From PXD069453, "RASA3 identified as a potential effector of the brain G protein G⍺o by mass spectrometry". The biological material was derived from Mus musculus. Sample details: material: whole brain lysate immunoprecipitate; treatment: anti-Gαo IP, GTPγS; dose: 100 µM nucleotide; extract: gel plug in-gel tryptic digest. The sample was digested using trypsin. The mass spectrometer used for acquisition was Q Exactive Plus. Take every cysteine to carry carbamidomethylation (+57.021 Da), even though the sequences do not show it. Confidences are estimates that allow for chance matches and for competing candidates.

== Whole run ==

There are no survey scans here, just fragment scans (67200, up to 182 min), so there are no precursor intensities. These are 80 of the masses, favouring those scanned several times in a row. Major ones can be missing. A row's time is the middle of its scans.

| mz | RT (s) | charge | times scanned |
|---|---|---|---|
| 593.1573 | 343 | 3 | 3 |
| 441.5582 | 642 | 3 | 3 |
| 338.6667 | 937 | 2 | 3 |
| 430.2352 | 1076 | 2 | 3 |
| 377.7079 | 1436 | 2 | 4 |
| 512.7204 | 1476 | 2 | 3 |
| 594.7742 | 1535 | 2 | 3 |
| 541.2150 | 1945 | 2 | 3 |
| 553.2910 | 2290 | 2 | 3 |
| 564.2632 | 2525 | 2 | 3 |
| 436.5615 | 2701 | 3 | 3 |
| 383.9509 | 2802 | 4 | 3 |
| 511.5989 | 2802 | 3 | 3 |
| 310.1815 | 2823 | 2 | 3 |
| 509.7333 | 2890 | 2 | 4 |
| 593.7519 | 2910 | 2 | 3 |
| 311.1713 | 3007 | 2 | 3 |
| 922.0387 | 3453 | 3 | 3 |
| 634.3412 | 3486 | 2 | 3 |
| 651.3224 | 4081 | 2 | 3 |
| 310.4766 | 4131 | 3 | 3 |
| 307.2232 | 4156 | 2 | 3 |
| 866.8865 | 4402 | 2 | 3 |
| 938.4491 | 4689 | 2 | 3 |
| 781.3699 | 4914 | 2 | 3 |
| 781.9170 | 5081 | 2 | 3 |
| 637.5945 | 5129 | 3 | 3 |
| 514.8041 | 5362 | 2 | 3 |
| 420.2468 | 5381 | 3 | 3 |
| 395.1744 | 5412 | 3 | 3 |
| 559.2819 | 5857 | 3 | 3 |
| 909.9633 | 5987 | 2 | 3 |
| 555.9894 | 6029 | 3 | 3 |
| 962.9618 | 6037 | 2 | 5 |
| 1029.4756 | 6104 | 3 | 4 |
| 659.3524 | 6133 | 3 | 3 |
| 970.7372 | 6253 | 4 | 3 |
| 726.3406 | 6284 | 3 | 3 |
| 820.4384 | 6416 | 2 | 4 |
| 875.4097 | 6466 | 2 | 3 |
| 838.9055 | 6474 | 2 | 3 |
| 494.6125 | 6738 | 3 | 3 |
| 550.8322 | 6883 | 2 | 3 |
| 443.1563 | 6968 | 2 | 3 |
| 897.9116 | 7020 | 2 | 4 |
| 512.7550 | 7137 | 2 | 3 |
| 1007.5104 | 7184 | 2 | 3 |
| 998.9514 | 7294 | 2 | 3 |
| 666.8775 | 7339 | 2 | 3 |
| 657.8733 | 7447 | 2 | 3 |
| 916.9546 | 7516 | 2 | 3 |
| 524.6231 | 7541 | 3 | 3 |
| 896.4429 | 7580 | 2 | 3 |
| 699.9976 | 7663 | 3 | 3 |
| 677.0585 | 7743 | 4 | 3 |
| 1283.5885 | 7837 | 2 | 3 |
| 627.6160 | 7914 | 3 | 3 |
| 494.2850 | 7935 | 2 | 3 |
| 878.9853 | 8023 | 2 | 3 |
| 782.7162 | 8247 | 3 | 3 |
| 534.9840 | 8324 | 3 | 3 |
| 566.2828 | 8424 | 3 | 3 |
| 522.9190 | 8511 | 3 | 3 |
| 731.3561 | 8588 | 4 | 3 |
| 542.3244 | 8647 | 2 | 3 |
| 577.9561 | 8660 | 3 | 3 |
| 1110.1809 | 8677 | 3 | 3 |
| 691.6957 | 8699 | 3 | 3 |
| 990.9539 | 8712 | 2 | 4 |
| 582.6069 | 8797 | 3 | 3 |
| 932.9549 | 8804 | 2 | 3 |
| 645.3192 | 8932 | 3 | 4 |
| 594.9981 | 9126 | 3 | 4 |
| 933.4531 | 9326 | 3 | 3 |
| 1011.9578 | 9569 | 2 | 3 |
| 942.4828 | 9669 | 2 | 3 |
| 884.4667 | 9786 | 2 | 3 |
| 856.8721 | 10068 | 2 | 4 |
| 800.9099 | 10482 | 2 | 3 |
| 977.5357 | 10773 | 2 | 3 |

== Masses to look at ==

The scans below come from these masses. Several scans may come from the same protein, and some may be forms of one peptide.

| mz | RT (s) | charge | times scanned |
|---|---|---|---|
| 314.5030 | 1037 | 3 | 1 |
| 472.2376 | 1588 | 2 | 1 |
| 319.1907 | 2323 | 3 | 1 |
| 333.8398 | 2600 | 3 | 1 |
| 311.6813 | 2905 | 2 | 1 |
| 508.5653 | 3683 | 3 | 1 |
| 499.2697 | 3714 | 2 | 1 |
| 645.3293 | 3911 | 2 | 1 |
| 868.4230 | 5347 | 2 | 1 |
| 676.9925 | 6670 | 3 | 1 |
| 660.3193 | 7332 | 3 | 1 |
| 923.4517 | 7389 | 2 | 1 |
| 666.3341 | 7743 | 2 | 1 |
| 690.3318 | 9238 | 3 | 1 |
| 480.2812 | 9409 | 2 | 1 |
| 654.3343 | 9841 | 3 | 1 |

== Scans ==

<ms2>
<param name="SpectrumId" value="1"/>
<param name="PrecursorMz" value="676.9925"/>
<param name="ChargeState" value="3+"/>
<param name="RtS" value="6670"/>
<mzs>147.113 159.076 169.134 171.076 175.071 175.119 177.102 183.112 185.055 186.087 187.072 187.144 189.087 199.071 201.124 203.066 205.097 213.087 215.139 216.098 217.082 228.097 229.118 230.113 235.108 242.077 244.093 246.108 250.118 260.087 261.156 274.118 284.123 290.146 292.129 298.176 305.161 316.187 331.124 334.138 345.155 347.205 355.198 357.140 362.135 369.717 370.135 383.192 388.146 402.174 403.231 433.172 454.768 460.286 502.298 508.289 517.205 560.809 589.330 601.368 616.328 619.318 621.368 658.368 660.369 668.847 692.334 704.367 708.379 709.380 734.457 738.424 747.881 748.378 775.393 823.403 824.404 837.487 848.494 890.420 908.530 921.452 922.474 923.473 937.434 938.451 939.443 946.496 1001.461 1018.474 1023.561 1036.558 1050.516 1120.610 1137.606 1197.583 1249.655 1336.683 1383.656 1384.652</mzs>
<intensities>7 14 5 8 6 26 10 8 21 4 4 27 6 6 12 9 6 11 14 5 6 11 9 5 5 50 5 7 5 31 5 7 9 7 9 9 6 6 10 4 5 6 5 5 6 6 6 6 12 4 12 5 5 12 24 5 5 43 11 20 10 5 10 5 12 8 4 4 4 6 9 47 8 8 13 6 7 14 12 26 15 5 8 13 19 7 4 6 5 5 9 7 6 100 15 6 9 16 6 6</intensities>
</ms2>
Explained peaks: 159.076 [int SA]; 175.071 [a2]; 175.119 [y1]; 177.102 [int GF-CO]; 185.055 [b2-H2O]; 186.087 [int GAG]; 187.072 [int DA]; 189.087 [int SE-CO]; 199.071 [int SE-H2O]; 201.124 [int LD-CO]; 203.066 [b2]; 205.097 [int GF]; 213.087 [int PD]; 216.098 [int SGA]; 217.082 [int SE]; 228.097 [int SAS-H2O]; 229.118 [int LD]; 235.108 [int FS]; 242.077 [b3-H2O]; 246.108 [int SAS]; 260.087 [b3]; 274.118 [int GFS-H2O]; 284.123 [int PDA]; 290.146 [y2]; 292.129 [int GFS]; 331.124 [b4]; 369.717 [y6++]; 370.135 [b5-H2O]; 383.192 [int PDAV]; 388.146 [b5]; 403.231 [y3]; 454.768 [y8++]; 502.298 [y4]; 517.205 [b6-H2O]; 560.809 [y10++]; 601.368 [y5]; 616.328 [y11-H2O++]; 619.318 [int PDAVHV]; 668.847 [y12++]; 704.367 [y13++]; 738.424 [y6]; 747.881 [y14++]; 748.378 [y14++ 13C]; 837.487 [y7]; 908.530 [y8]; 1023.561 [y9]; 1120.610 [y10]; 1249.655 [y11]; 1336.683 [y12]
Rank 1: DSGAGFSASEPDAVHVVLDR [confident]
Source protein: Glutamine amidotransferase-like class 1 domain-containing protein 1 (Gatd1, Q8BFQ8)

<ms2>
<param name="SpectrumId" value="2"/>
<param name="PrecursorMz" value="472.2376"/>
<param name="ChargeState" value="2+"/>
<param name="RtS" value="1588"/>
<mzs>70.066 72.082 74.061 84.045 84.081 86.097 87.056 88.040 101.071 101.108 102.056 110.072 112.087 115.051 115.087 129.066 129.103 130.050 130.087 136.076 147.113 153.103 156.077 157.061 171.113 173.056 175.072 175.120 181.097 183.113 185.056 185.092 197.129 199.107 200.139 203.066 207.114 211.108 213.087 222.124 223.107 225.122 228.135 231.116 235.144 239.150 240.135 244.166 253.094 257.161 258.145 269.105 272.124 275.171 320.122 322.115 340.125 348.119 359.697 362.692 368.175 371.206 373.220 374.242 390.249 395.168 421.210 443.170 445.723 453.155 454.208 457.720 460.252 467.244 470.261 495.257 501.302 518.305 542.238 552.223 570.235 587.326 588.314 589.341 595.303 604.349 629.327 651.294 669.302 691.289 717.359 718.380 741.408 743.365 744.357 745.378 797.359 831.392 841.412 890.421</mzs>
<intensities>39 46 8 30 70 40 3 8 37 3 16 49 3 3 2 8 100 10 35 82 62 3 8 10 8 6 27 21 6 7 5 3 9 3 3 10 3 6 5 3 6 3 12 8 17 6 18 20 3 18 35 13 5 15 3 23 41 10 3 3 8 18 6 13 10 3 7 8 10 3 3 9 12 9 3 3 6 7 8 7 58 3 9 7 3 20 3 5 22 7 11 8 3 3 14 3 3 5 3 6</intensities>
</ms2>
Explained peaks: 72.082 [immonium V]; 84.045 [immonium Q-NH3]; 84.081 [immonium K-NH3]; 88.040 [immonium D]; 101.071 [immonium Q]; 101.108 [immonium K]; 110.072 [immonium H]; 129.103 [y1-H2O]; 130.087 [y1-NH3]; 147.113 [y1]; 175.072 [a2]; 185.056 [b2-H2O]; 203.066 [b2]; 257.161 [y2-H2O]; 258.145 [y2-NH3]; 275.171 [y2]; 322.115 [b3-H2O]; 340.125 [b3]; 362.692 [y6-NH3++]; 368.175 [int HMV]; 371.206 [y6++]; 374.242 [y3]; 453.155 [b4-H2O]; 467.244 [int HMVV]; 542.238 [a5]; 552.223 [b5-H2O]; 570.235 [b5]; 587.326 [y5-NH3]; 604.349 [y5]; 651.294 [b6-H2O]; 669.302 [b6]; 741.408 [y6]; 797.359 [b7]
Rank 1: SDHMVVQK [confident]
Source protein: AP-3 complex subunit beta-2 (Ap3b2, Q9JME5)

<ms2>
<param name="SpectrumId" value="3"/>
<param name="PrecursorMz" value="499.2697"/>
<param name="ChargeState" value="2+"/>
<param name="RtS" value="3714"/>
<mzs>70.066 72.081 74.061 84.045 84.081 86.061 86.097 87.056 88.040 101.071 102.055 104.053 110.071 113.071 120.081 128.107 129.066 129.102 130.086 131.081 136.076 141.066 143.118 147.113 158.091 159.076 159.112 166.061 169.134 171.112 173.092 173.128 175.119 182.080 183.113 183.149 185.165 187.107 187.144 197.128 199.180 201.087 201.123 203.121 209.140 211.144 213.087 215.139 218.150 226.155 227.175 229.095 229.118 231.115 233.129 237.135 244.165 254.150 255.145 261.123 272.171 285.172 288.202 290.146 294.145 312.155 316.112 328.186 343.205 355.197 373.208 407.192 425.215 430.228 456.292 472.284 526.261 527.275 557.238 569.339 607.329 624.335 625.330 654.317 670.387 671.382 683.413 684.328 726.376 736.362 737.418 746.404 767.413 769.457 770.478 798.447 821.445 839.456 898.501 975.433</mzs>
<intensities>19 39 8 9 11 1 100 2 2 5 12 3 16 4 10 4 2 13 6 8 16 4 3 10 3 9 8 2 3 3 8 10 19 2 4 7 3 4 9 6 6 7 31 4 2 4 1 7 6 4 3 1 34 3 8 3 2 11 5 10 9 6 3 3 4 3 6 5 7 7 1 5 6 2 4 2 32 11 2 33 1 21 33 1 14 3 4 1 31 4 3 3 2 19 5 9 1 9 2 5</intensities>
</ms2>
Explained peaks: 72.081 [immonium V]; 74.061 [immonium T]; 86.097 [immonium L/I]; 131.081 [a2]; 136.076 [immonium Y]; 141.066 [b2-H2O]; 158.091 [y1-NH3]; 159.076 [b2]; 175.119 [y1]; 244.165 [a3]; 254.150 [b3-H2O]; 355.197 [b4-H2O]; 373.208 [b4]; 425.215 [y3]; 526.261 [y4]; 625.330 [y5]; 726.376 [y6]; 821.445 [y7-H2O]; 839.456 [y7]
Rank 1: GTLTVTSYR [confident]
Source protein: Phosphatidylinositol-3,5-bisphosphate 3-phosphatase MTMR2 (Mtmr2, Q9Z2D1)

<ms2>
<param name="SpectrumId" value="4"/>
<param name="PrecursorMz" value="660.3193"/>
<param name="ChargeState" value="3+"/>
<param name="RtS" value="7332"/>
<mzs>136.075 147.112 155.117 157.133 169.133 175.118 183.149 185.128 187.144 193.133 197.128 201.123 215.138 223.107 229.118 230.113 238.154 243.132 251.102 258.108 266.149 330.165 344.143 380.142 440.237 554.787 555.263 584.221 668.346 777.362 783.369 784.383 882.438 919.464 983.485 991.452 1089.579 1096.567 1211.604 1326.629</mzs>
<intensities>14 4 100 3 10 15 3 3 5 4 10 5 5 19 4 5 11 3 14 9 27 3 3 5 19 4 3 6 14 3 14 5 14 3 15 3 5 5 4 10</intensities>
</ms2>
Explained peaks: -
Rank 1: unassigned

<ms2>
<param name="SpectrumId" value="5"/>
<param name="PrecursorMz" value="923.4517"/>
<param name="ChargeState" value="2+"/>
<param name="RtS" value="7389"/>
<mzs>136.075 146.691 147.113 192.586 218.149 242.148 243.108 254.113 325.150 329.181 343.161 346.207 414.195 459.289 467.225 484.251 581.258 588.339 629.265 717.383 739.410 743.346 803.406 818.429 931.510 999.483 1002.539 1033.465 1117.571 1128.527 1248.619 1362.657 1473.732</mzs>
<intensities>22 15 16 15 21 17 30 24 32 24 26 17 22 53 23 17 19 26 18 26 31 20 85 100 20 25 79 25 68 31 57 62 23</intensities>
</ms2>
Explained peaks: 147.113 [y1]; 218.149 [y2]; 242.148 [b3]; 243.108 [int NQ]; 329.181 [y3-NH3]; 346.207 [y3]; 459.289 [y4]; 467.225 [b5-NH3]; 484.251 [b5]; 581.258 [b6-NH3]; 588.339 [y5]; 717.383 [y6]; 818.429 [y7]; 931.510 [y8]; 1002.539 [y9]; 1117.571 [y10]; 1248.619 [y11]; 1362.657 [y12]
Rank 1: AGLNQNMDAITEELQAK [confident]
Source protein: Microtubule-actin cross-linking factor 1, isoforms 1/2/3/4 (Macf1, Q9QXZ0)
Apparently also in the isolation window: AYHEQLSVAEITNACFEPANQM(ox)VK (3+, m/z 922.77): 629.265 [b5]; 803.406 [y7]; 999.483 [b9]; 1128.527 [b10]

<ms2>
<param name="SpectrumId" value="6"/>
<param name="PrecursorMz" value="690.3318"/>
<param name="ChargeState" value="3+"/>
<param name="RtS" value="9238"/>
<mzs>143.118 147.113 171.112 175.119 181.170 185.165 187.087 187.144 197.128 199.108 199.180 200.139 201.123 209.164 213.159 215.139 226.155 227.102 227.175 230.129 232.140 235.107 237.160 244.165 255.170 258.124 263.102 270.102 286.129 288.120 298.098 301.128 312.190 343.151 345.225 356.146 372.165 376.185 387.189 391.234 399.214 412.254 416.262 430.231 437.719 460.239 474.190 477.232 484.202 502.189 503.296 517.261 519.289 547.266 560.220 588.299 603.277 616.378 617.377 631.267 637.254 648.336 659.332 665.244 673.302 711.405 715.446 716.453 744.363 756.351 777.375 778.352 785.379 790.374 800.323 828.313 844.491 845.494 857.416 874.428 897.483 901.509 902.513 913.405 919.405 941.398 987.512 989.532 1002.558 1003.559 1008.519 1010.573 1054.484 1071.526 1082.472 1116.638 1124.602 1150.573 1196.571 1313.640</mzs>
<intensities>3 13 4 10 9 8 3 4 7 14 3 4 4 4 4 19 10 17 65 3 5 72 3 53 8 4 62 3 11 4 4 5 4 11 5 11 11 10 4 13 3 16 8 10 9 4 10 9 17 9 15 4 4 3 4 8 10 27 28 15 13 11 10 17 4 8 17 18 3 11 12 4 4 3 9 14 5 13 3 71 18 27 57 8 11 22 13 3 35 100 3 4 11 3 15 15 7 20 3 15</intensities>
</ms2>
Explained peaks: 147.113 [y1]; 226.155 [y2-H2O]; 227.175 [a2]; 237.160 [b2-H2O]; 244.165 [y2]; 255.170 [b2]; 312.190 [b3]; 356.146 [int PEE]; 391.234 [y3]; 437.719 [y7++]; 484.202 [int PEEQ]; 519.289 [y4]; 631.267 [int PEEQF]; 648.336 [y5]; 756.351 [b6]; 777.375 [y6]; 874.428 [y7]; 913.405 [b14++]; 919.405 [b7]; 987.512 [y8]; 1054.484 [a8]; 1082.472 [b8]; 1150.573 [y9]; 1313.640 [y10]
Rank 1: (ac)-VLGFCHYYLPEEQFPK [fairly confident]
Source protein: Sodium/potassium-transporting ATPase subunit alpha-3 (Atp1a3, Q6PIC6)

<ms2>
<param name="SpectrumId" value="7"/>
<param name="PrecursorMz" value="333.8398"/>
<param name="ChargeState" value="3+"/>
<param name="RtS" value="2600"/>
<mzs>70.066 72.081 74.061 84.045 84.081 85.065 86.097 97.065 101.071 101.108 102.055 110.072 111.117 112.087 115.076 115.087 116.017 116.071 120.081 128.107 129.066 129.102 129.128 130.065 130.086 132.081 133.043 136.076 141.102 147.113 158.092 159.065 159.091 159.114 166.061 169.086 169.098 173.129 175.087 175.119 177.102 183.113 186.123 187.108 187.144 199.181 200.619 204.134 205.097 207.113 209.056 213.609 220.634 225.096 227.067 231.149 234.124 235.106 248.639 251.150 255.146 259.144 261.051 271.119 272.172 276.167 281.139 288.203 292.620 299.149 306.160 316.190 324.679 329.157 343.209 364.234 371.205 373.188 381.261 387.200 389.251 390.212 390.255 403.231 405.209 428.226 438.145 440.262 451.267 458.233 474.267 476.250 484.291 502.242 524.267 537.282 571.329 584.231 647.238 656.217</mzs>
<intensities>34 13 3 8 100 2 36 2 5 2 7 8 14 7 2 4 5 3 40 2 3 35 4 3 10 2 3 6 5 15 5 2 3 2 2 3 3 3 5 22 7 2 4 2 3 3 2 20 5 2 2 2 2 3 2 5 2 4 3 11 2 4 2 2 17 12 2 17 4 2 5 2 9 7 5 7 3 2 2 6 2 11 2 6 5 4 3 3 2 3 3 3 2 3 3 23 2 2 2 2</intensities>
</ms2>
Explained peaks: 74.061 [immonium T]; 84.045 [immonium E-H2O]; 86.097 [immonium L/I]; 102.055 [immonium E]; 110.072 [immonium H]; 112.087 [immonium R-NH3]; 133.043 [immonium C(cam)]; 158.092 [y1-NH3]; 175.119 [y1]; 251.150 [b2]; 276.167 [y2]; 364.234 [b3]; 387.200 [y3-H2O]; 405.209 [y3]; 458.233 [y4-H2O]; 476.250 [y4]; 524.267 [b4]
Rank 1: LHLCAETR [fairly confident]
Source protein: Isoform 2 of Pleckstrin homology domain-containing family B member 1 (Plekhb1, Q9QYE9-2) (or a close relative)

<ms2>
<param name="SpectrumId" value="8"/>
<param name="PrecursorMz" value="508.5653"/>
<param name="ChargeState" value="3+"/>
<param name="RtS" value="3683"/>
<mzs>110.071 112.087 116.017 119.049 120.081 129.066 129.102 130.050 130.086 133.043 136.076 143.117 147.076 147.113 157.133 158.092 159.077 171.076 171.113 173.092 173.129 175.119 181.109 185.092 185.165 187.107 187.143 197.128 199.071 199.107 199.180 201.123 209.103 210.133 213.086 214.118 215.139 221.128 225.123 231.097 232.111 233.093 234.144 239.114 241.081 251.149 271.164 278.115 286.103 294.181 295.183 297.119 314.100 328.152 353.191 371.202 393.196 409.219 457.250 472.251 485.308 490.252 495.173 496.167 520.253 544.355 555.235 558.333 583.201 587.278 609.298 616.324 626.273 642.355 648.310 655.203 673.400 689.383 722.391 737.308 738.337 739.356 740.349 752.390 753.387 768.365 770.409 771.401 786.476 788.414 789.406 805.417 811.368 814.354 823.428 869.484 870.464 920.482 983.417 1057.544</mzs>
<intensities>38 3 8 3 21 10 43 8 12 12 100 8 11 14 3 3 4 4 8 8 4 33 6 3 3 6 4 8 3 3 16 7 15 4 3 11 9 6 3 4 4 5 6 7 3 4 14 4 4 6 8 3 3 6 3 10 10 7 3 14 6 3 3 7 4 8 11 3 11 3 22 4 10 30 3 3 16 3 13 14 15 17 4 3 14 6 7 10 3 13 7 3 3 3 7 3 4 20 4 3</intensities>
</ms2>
Explained peaks: 110.071 [immonium H]; 129.102 [y1-H2O]; 130.086 [y1-NH3]; 133.043 [immonium C(cam)]; 136.076 [immonium Y]; 147.113 [y1]; 234.144 [y2]; 353.191 [y3-H2O]; 371.202 [y3]; 409.219 [int GLTH]; 472.251 [y4]; 495.173 [b4]; 642.355 [y6]; 655.203 [b5]; 753.387 [y7-NH3]; 770.409 [y7]; 869.484 [y8]
Rank 1: YN(deam)TDCVQGLTHSK [fairly confident]
Source protein: Sodium/potassium-transporting ATPase subunit alpha-3 (Atp1a3, Q6PIC6)

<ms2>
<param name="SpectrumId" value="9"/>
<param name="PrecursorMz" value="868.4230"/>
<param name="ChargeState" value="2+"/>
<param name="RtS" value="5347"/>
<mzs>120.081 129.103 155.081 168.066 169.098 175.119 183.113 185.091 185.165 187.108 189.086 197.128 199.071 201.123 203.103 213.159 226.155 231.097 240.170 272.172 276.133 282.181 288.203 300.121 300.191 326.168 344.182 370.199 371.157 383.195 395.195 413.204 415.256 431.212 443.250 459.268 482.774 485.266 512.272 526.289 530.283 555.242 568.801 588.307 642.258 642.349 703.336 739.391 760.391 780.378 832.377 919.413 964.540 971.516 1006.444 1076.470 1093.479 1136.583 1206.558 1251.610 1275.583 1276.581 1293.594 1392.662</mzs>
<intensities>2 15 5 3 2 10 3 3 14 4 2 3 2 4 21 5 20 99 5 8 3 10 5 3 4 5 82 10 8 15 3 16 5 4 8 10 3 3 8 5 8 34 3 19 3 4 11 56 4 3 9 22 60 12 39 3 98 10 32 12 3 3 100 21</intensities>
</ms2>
Explained peaks: 169.098 [int VS-H2O]; 175.119 [y1]; 183.113 [int SI-H2O]; 185.165 [int LV-CO]; 187.108 [int VS]; 201.123 [int SI]; 203.103 [a2]; 213.159 [int LV]; 231.097 [b2]; 282.181 [int LVS-H2O]; 288.203 [y2]; 300.191 [int LVS]; 326.168 [b3-H2O]; 344.182 [b3]; 415.256 [a4]; 443.250 [b4]; 459.268 [y4]; 512.272 [b5-H2O]; 530.283 [b5]; 588.307 [y5]; 703.336 [y6]; 832.377 [y7]; 919.413 [y8]; 1006.444 [y9]; 1093.479 [y10]; 1206.558 [y11]; 1275.583 [y12-H2O]; 1276.581 [y12-H2O 13C]; 1293.594 [y12]; 1392.662 [y13]
Rank 1: TELVSISSSEDEGNLR [confident]
Source protein: Microtubule-actin cross-linking factor 1, isoforms 1/2/3/4 (Macf1, Q9QXZ0)

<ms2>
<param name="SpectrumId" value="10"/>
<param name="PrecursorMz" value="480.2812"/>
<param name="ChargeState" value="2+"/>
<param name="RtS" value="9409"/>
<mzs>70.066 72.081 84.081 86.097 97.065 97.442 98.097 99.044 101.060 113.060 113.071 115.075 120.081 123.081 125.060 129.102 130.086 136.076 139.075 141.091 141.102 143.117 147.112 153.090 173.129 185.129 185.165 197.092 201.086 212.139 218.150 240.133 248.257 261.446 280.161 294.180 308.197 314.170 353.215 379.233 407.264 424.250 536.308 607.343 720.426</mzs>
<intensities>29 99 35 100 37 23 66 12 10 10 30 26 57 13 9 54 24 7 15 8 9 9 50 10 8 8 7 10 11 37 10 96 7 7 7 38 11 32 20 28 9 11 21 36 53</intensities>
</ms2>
Explained peaks: 72.081 [immonium V]; 84.081 [immonium K-NH3]; 86.097 [immonium L/I]; 98.097 [a1]; 120.081 [immonium F]; 129.102 [y1-H2O]; 130.086 [y1-NH3]; 147.112 [y1]; 185.129 [int LA]; 201.086 [int AE]; 212.139 [a2]; 240.133 [b2]; 294.180 [y2]; 314.170 [int LAE]; 353.215 [b3]; 407.264 [y3]; 424.250 [b4]; 536.308 [y4]; 607.343 [y5]; 720.426 [y6]
Rank 1: (+26)-VNLAELFK [fairly confident]
Source protein: Peroxiredoxin-5, mitochondrial (Prdx5, P99029)

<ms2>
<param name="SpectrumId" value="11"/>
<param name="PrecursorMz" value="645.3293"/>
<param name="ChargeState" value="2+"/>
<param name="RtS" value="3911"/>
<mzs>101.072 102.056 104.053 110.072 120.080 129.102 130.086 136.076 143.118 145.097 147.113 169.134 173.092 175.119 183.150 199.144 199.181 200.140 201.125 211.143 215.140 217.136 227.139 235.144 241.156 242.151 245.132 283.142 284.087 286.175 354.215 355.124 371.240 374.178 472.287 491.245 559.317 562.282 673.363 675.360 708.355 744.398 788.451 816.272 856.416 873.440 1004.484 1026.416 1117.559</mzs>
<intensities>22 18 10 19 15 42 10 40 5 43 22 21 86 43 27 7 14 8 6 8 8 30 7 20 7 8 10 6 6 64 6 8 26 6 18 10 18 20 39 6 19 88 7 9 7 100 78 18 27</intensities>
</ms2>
Explained peaks: 102.056 [immonium E]; 104.053 [immonium M]; 145.097 [a2]; 173.092 [b2]; 175.119 [y1]; 217.136 [int LM-CO]; 245.132 [int LM]; 286.175 [b3]; 354.215 [y3-NH3]; 371.240 [y3]; 472.287 [y4]; 559.317 [y5]; 673.363 [y6]; 744.398 [y7]; 856.416 [y8-NH3]; 873.440 [y8]; 1004.484 [y9]; 1117.559 [y10]
Rank 1: TALMEANSTPVR [confident]
Source protein: Isoform 2 of Pleckstrin homology domain-containing family B member 1 (Plekhb1, Q9QYE9-2)

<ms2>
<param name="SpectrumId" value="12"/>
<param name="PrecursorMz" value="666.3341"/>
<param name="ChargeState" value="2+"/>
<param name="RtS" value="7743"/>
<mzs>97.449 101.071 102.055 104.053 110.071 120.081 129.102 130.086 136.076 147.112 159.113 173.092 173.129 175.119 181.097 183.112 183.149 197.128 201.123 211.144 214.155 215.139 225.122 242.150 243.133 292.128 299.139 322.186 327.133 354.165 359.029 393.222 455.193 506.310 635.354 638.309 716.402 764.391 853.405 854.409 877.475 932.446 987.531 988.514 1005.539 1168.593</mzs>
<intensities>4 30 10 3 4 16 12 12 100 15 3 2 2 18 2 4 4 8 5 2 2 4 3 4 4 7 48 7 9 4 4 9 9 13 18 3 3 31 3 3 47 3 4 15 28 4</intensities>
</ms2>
Explained peaks: 101.071 [immonium Q]; 102.055 [immonium E]; 120.081 [immonium F]; 136.076 [immonium Y]; 175.119 [y1]; 214.155 [int QL-CO]; 215.139 [int LE-CO]; 225.122 [int LE-H2O]; 242.150 [int QL]; 243.133 [int LE]; 292.128 [int YQ]; 299.139 [a2]; 322.186 [y2]; 327.133 [b2]; 393.222 [y3]; 455.193 [b3]; 506.310 [y4]; 635.354 [y5]; 764.391 [y6]; 877.475 [y7]; 987.531 [y8-H2O]; 988.514 [y8-NH3]; 1005.539 [y8]; 1168.593 [y9]
Rank 1: YYQLEELAFR [confident]
Source protein: Microtubule-actin cross-linking factor 1, isoforms 1/2/3/4 (Macf1, Q9QXZ0)

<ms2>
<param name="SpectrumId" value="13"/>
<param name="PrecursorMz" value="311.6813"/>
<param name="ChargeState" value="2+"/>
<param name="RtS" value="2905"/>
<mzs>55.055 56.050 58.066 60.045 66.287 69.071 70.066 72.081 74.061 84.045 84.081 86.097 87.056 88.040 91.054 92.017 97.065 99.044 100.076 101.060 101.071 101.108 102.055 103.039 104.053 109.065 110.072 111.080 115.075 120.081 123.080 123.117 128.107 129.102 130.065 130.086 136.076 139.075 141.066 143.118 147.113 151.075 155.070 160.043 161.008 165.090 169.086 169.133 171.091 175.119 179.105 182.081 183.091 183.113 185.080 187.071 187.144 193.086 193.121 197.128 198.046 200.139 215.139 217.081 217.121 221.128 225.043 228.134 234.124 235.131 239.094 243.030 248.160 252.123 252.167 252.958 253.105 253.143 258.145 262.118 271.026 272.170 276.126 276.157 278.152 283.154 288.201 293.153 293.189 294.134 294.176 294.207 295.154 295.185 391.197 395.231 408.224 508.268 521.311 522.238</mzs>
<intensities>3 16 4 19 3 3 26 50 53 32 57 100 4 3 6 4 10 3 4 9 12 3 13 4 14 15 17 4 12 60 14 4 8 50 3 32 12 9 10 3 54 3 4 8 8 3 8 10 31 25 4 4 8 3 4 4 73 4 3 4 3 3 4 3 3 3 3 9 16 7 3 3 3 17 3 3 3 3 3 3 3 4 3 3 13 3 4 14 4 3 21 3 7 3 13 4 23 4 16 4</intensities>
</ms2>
Explained peaks: -
Rank 1: unknown

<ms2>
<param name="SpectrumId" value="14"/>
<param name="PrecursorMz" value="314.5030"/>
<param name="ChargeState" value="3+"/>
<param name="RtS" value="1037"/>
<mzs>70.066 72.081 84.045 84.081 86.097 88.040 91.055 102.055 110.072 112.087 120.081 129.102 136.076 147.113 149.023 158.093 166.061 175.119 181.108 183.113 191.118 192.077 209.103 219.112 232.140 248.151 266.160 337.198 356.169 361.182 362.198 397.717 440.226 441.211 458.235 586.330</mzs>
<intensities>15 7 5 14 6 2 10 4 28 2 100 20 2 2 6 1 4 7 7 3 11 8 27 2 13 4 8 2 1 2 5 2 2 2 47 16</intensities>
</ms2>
Explained peaks: 70.066 [immonium P]; 84.045 [immonium E-H2O]; 84.081 [immonium K-NH3]; 102.055 [immonium E]; 110.072 [immonium H]; 112.087 [immonium R-NH3]; 120.081 [immonium F]; 158.093 [y1-NH3]; 175.119 [y1]; 181.108 [int AH-CO]; 191.118 [a2]; 209.103 [int AH]; 219.112 [b2]; 232.140 [y2]; 266.160 [int HK]; 337.198 [int AHK]; 356.169 [b3]; 361.182 [y3]; 362.198 [y6++]; 397.717 [y7++]; 440.226 [y4-H2O]; 441.211 [y4-NH3]; 458.235 [y4]; 586.330 [y5]
Rank 1: FAHKPEGR [confident]
Source protein: Phosphatidylinositol-3,5-bisphosphate 3-phosphatase MTMR2 (Mtmr2, Q9Z2D1)

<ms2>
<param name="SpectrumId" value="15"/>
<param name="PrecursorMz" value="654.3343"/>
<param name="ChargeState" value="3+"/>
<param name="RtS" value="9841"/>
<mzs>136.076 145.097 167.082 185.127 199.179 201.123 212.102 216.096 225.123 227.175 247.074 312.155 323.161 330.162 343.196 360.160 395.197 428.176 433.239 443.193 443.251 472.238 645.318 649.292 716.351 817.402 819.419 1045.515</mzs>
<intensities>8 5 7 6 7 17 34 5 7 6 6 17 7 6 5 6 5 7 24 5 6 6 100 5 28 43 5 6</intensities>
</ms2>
Explained peaks: 185.127 [int AL]; 199.179 [int LI-CO]; 201.123 [y2-NH3]; 212.102 [b3-H2O]; 216.096 [int SQ]; 227.175 [int LI]; 247.074 [int MD]; 312.155 [int LES-H2O]; 323.161 [y6++]; 330.162 [int LES]; 343.196 [b4]; 360.160 [int IMD]; 428.176 [int PDSQ]; 433.239 [y4]; 443.251 [int LESL]; 472.238 [b5]; 645.318 [y6]; 716.351 [y7]; 817.402 [y8]; 1045.515 [y10]
Rank 1: GTALESLIMDITAPDSQAK [fairly confident]
Source protein: Microtubule-actin cross-linking factor 1, isoforms 1/2/3/4 (Macf1, Q9QXZ0)

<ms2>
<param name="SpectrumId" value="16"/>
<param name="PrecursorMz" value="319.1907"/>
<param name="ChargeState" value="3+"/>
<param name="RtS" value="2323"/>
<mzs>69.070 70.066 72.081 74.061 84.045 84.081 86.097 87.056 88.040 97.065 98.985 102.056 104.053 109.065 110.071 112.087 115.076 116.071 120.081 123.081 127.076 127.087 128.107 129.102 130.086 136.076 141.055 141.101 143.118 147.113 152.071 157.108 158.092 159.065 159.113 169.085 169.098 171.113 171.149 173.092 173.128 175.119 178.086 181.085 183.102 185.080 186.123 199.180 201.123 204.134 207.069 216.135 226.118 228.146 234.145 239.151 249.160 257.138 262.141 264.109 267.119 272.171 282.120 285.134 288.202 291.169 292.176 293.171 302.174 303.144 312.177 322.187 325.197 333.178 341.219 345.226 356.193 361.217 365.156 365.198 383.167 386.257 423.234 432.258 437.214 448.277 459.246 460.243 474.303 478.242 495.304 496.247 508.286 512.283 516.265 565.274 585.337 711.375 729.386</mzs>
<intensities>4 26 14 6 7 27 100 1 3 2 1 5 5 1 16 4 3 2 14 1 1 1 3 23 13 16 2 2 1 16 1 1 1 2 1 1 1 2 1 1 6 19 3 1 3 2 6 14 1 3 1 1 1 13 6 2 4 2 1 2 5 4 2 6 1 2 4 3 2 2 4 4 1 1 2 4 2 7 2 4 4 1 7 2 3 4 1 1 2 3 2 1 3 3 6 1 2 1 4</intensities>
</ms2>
Explained peaks: 74.061 [y1++]; 84.081 [immonium K-NH3]; 86.097 [immonium L/I]; 110.071 [immonium H]; 129.102 [y1-H2O]; 130.086 [y1-NH3]; 147.113 [y1]; 199.180 [a2]; 216.135 [y2-H2O]; 234.145 [y2]; 264.109 [int GSH-H2O]; 282.120 [int GSH]; 293.171 [y5++]; 356.193 [y7-H2O++]; 365.198 [y7++]; 383.167 [int GSHT]; 448.277 [y4]; 508.286 [b5]; 585.337 [y5]; 711.375 [y7-H2O]; 729.386 [y7]
Rank 1: LIGSHTISK [confident]
Source protein: E3 ubiquitin-protein ligase UBR4 (Ubr4, A2AN08)

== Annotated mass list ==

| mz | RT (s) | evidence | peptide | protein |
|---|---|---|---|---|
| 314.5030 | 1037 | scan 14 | FAHKPEGR | Mtmr2 |
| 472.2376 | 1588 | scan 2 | SDHMVVQK | Ap3b2 |
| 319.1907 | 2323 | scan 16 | LIGSHTISK | Ubr4 |
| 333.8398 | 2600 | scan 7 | LHLCAETR | Plekhb1 (or a close relative) |
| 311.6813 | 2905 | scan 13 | unassigned | - |
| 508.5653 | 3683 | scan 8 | YN(deam)TDCVQGLTHSK | Atp1a3 |
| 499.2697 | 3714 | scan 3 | GTLTVTSYR | Mtmr2 |
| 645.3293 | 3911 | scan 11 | TALMEANSTPVR | Plekhb1 |
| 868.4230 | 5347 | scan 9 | TELVSISSSEDEGNLR | Macf1 |
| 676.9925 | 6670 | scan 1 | DSGAGFSASEPDAVHVVLDR | Gatd1 |
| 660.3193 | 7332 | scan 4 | unassigned | - |
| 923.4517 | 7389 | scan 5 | AGLNQNMDAITEELQAK | Macf1 |
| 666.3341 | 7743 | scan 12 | YYQLEELAFR | Macf1 |
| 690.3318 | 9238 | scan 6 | (ac)-VLGFCHYYLPEEQFPK | Atp1a3 |
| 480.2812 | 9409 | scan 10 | (+26)-VNLAELFK | Prdx5 |
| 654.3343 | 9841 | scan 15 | GTALESLIMDITAPDSQAK | Macf1 |

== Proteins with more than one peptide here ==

- Scans 3 and 14: 2 peptides of Phosphatidylinositol-3,5-bisphosphate 3-phosphatase MTMR2 (Mtmr2, Q9Z2D1). These scans cover residues 103-111 and 163-170 of its 643 residues.
- Scans 5, 9, 12 and 15: 4 peptides of Microtubule-actin cross-linking factor 1, isoforms 1/2/3/4 (Macf1, Q9QXZ0). These scans cover residues 499-508, 572-587, 4352-4370 and 4949-4965 of its 7354 residues.
- Scans 6 and 8: 2 peptides of Sodium/potassium-transporting ATPase subunit alpha-3 (Atp1a3, Q6PIC6). These scans cover residues 45-57 and 542-557 of its 1013 residues.
- Scans 7 and 11: 2 peptides of Isoform 2 of Pleckstrin homology domain-containing family B member 1 (Plekhb1, Q9QYE9-2). These scans cover residues 106-113 and 121-132 of its 208 residues. 1 of the peptides could also come from a close relative.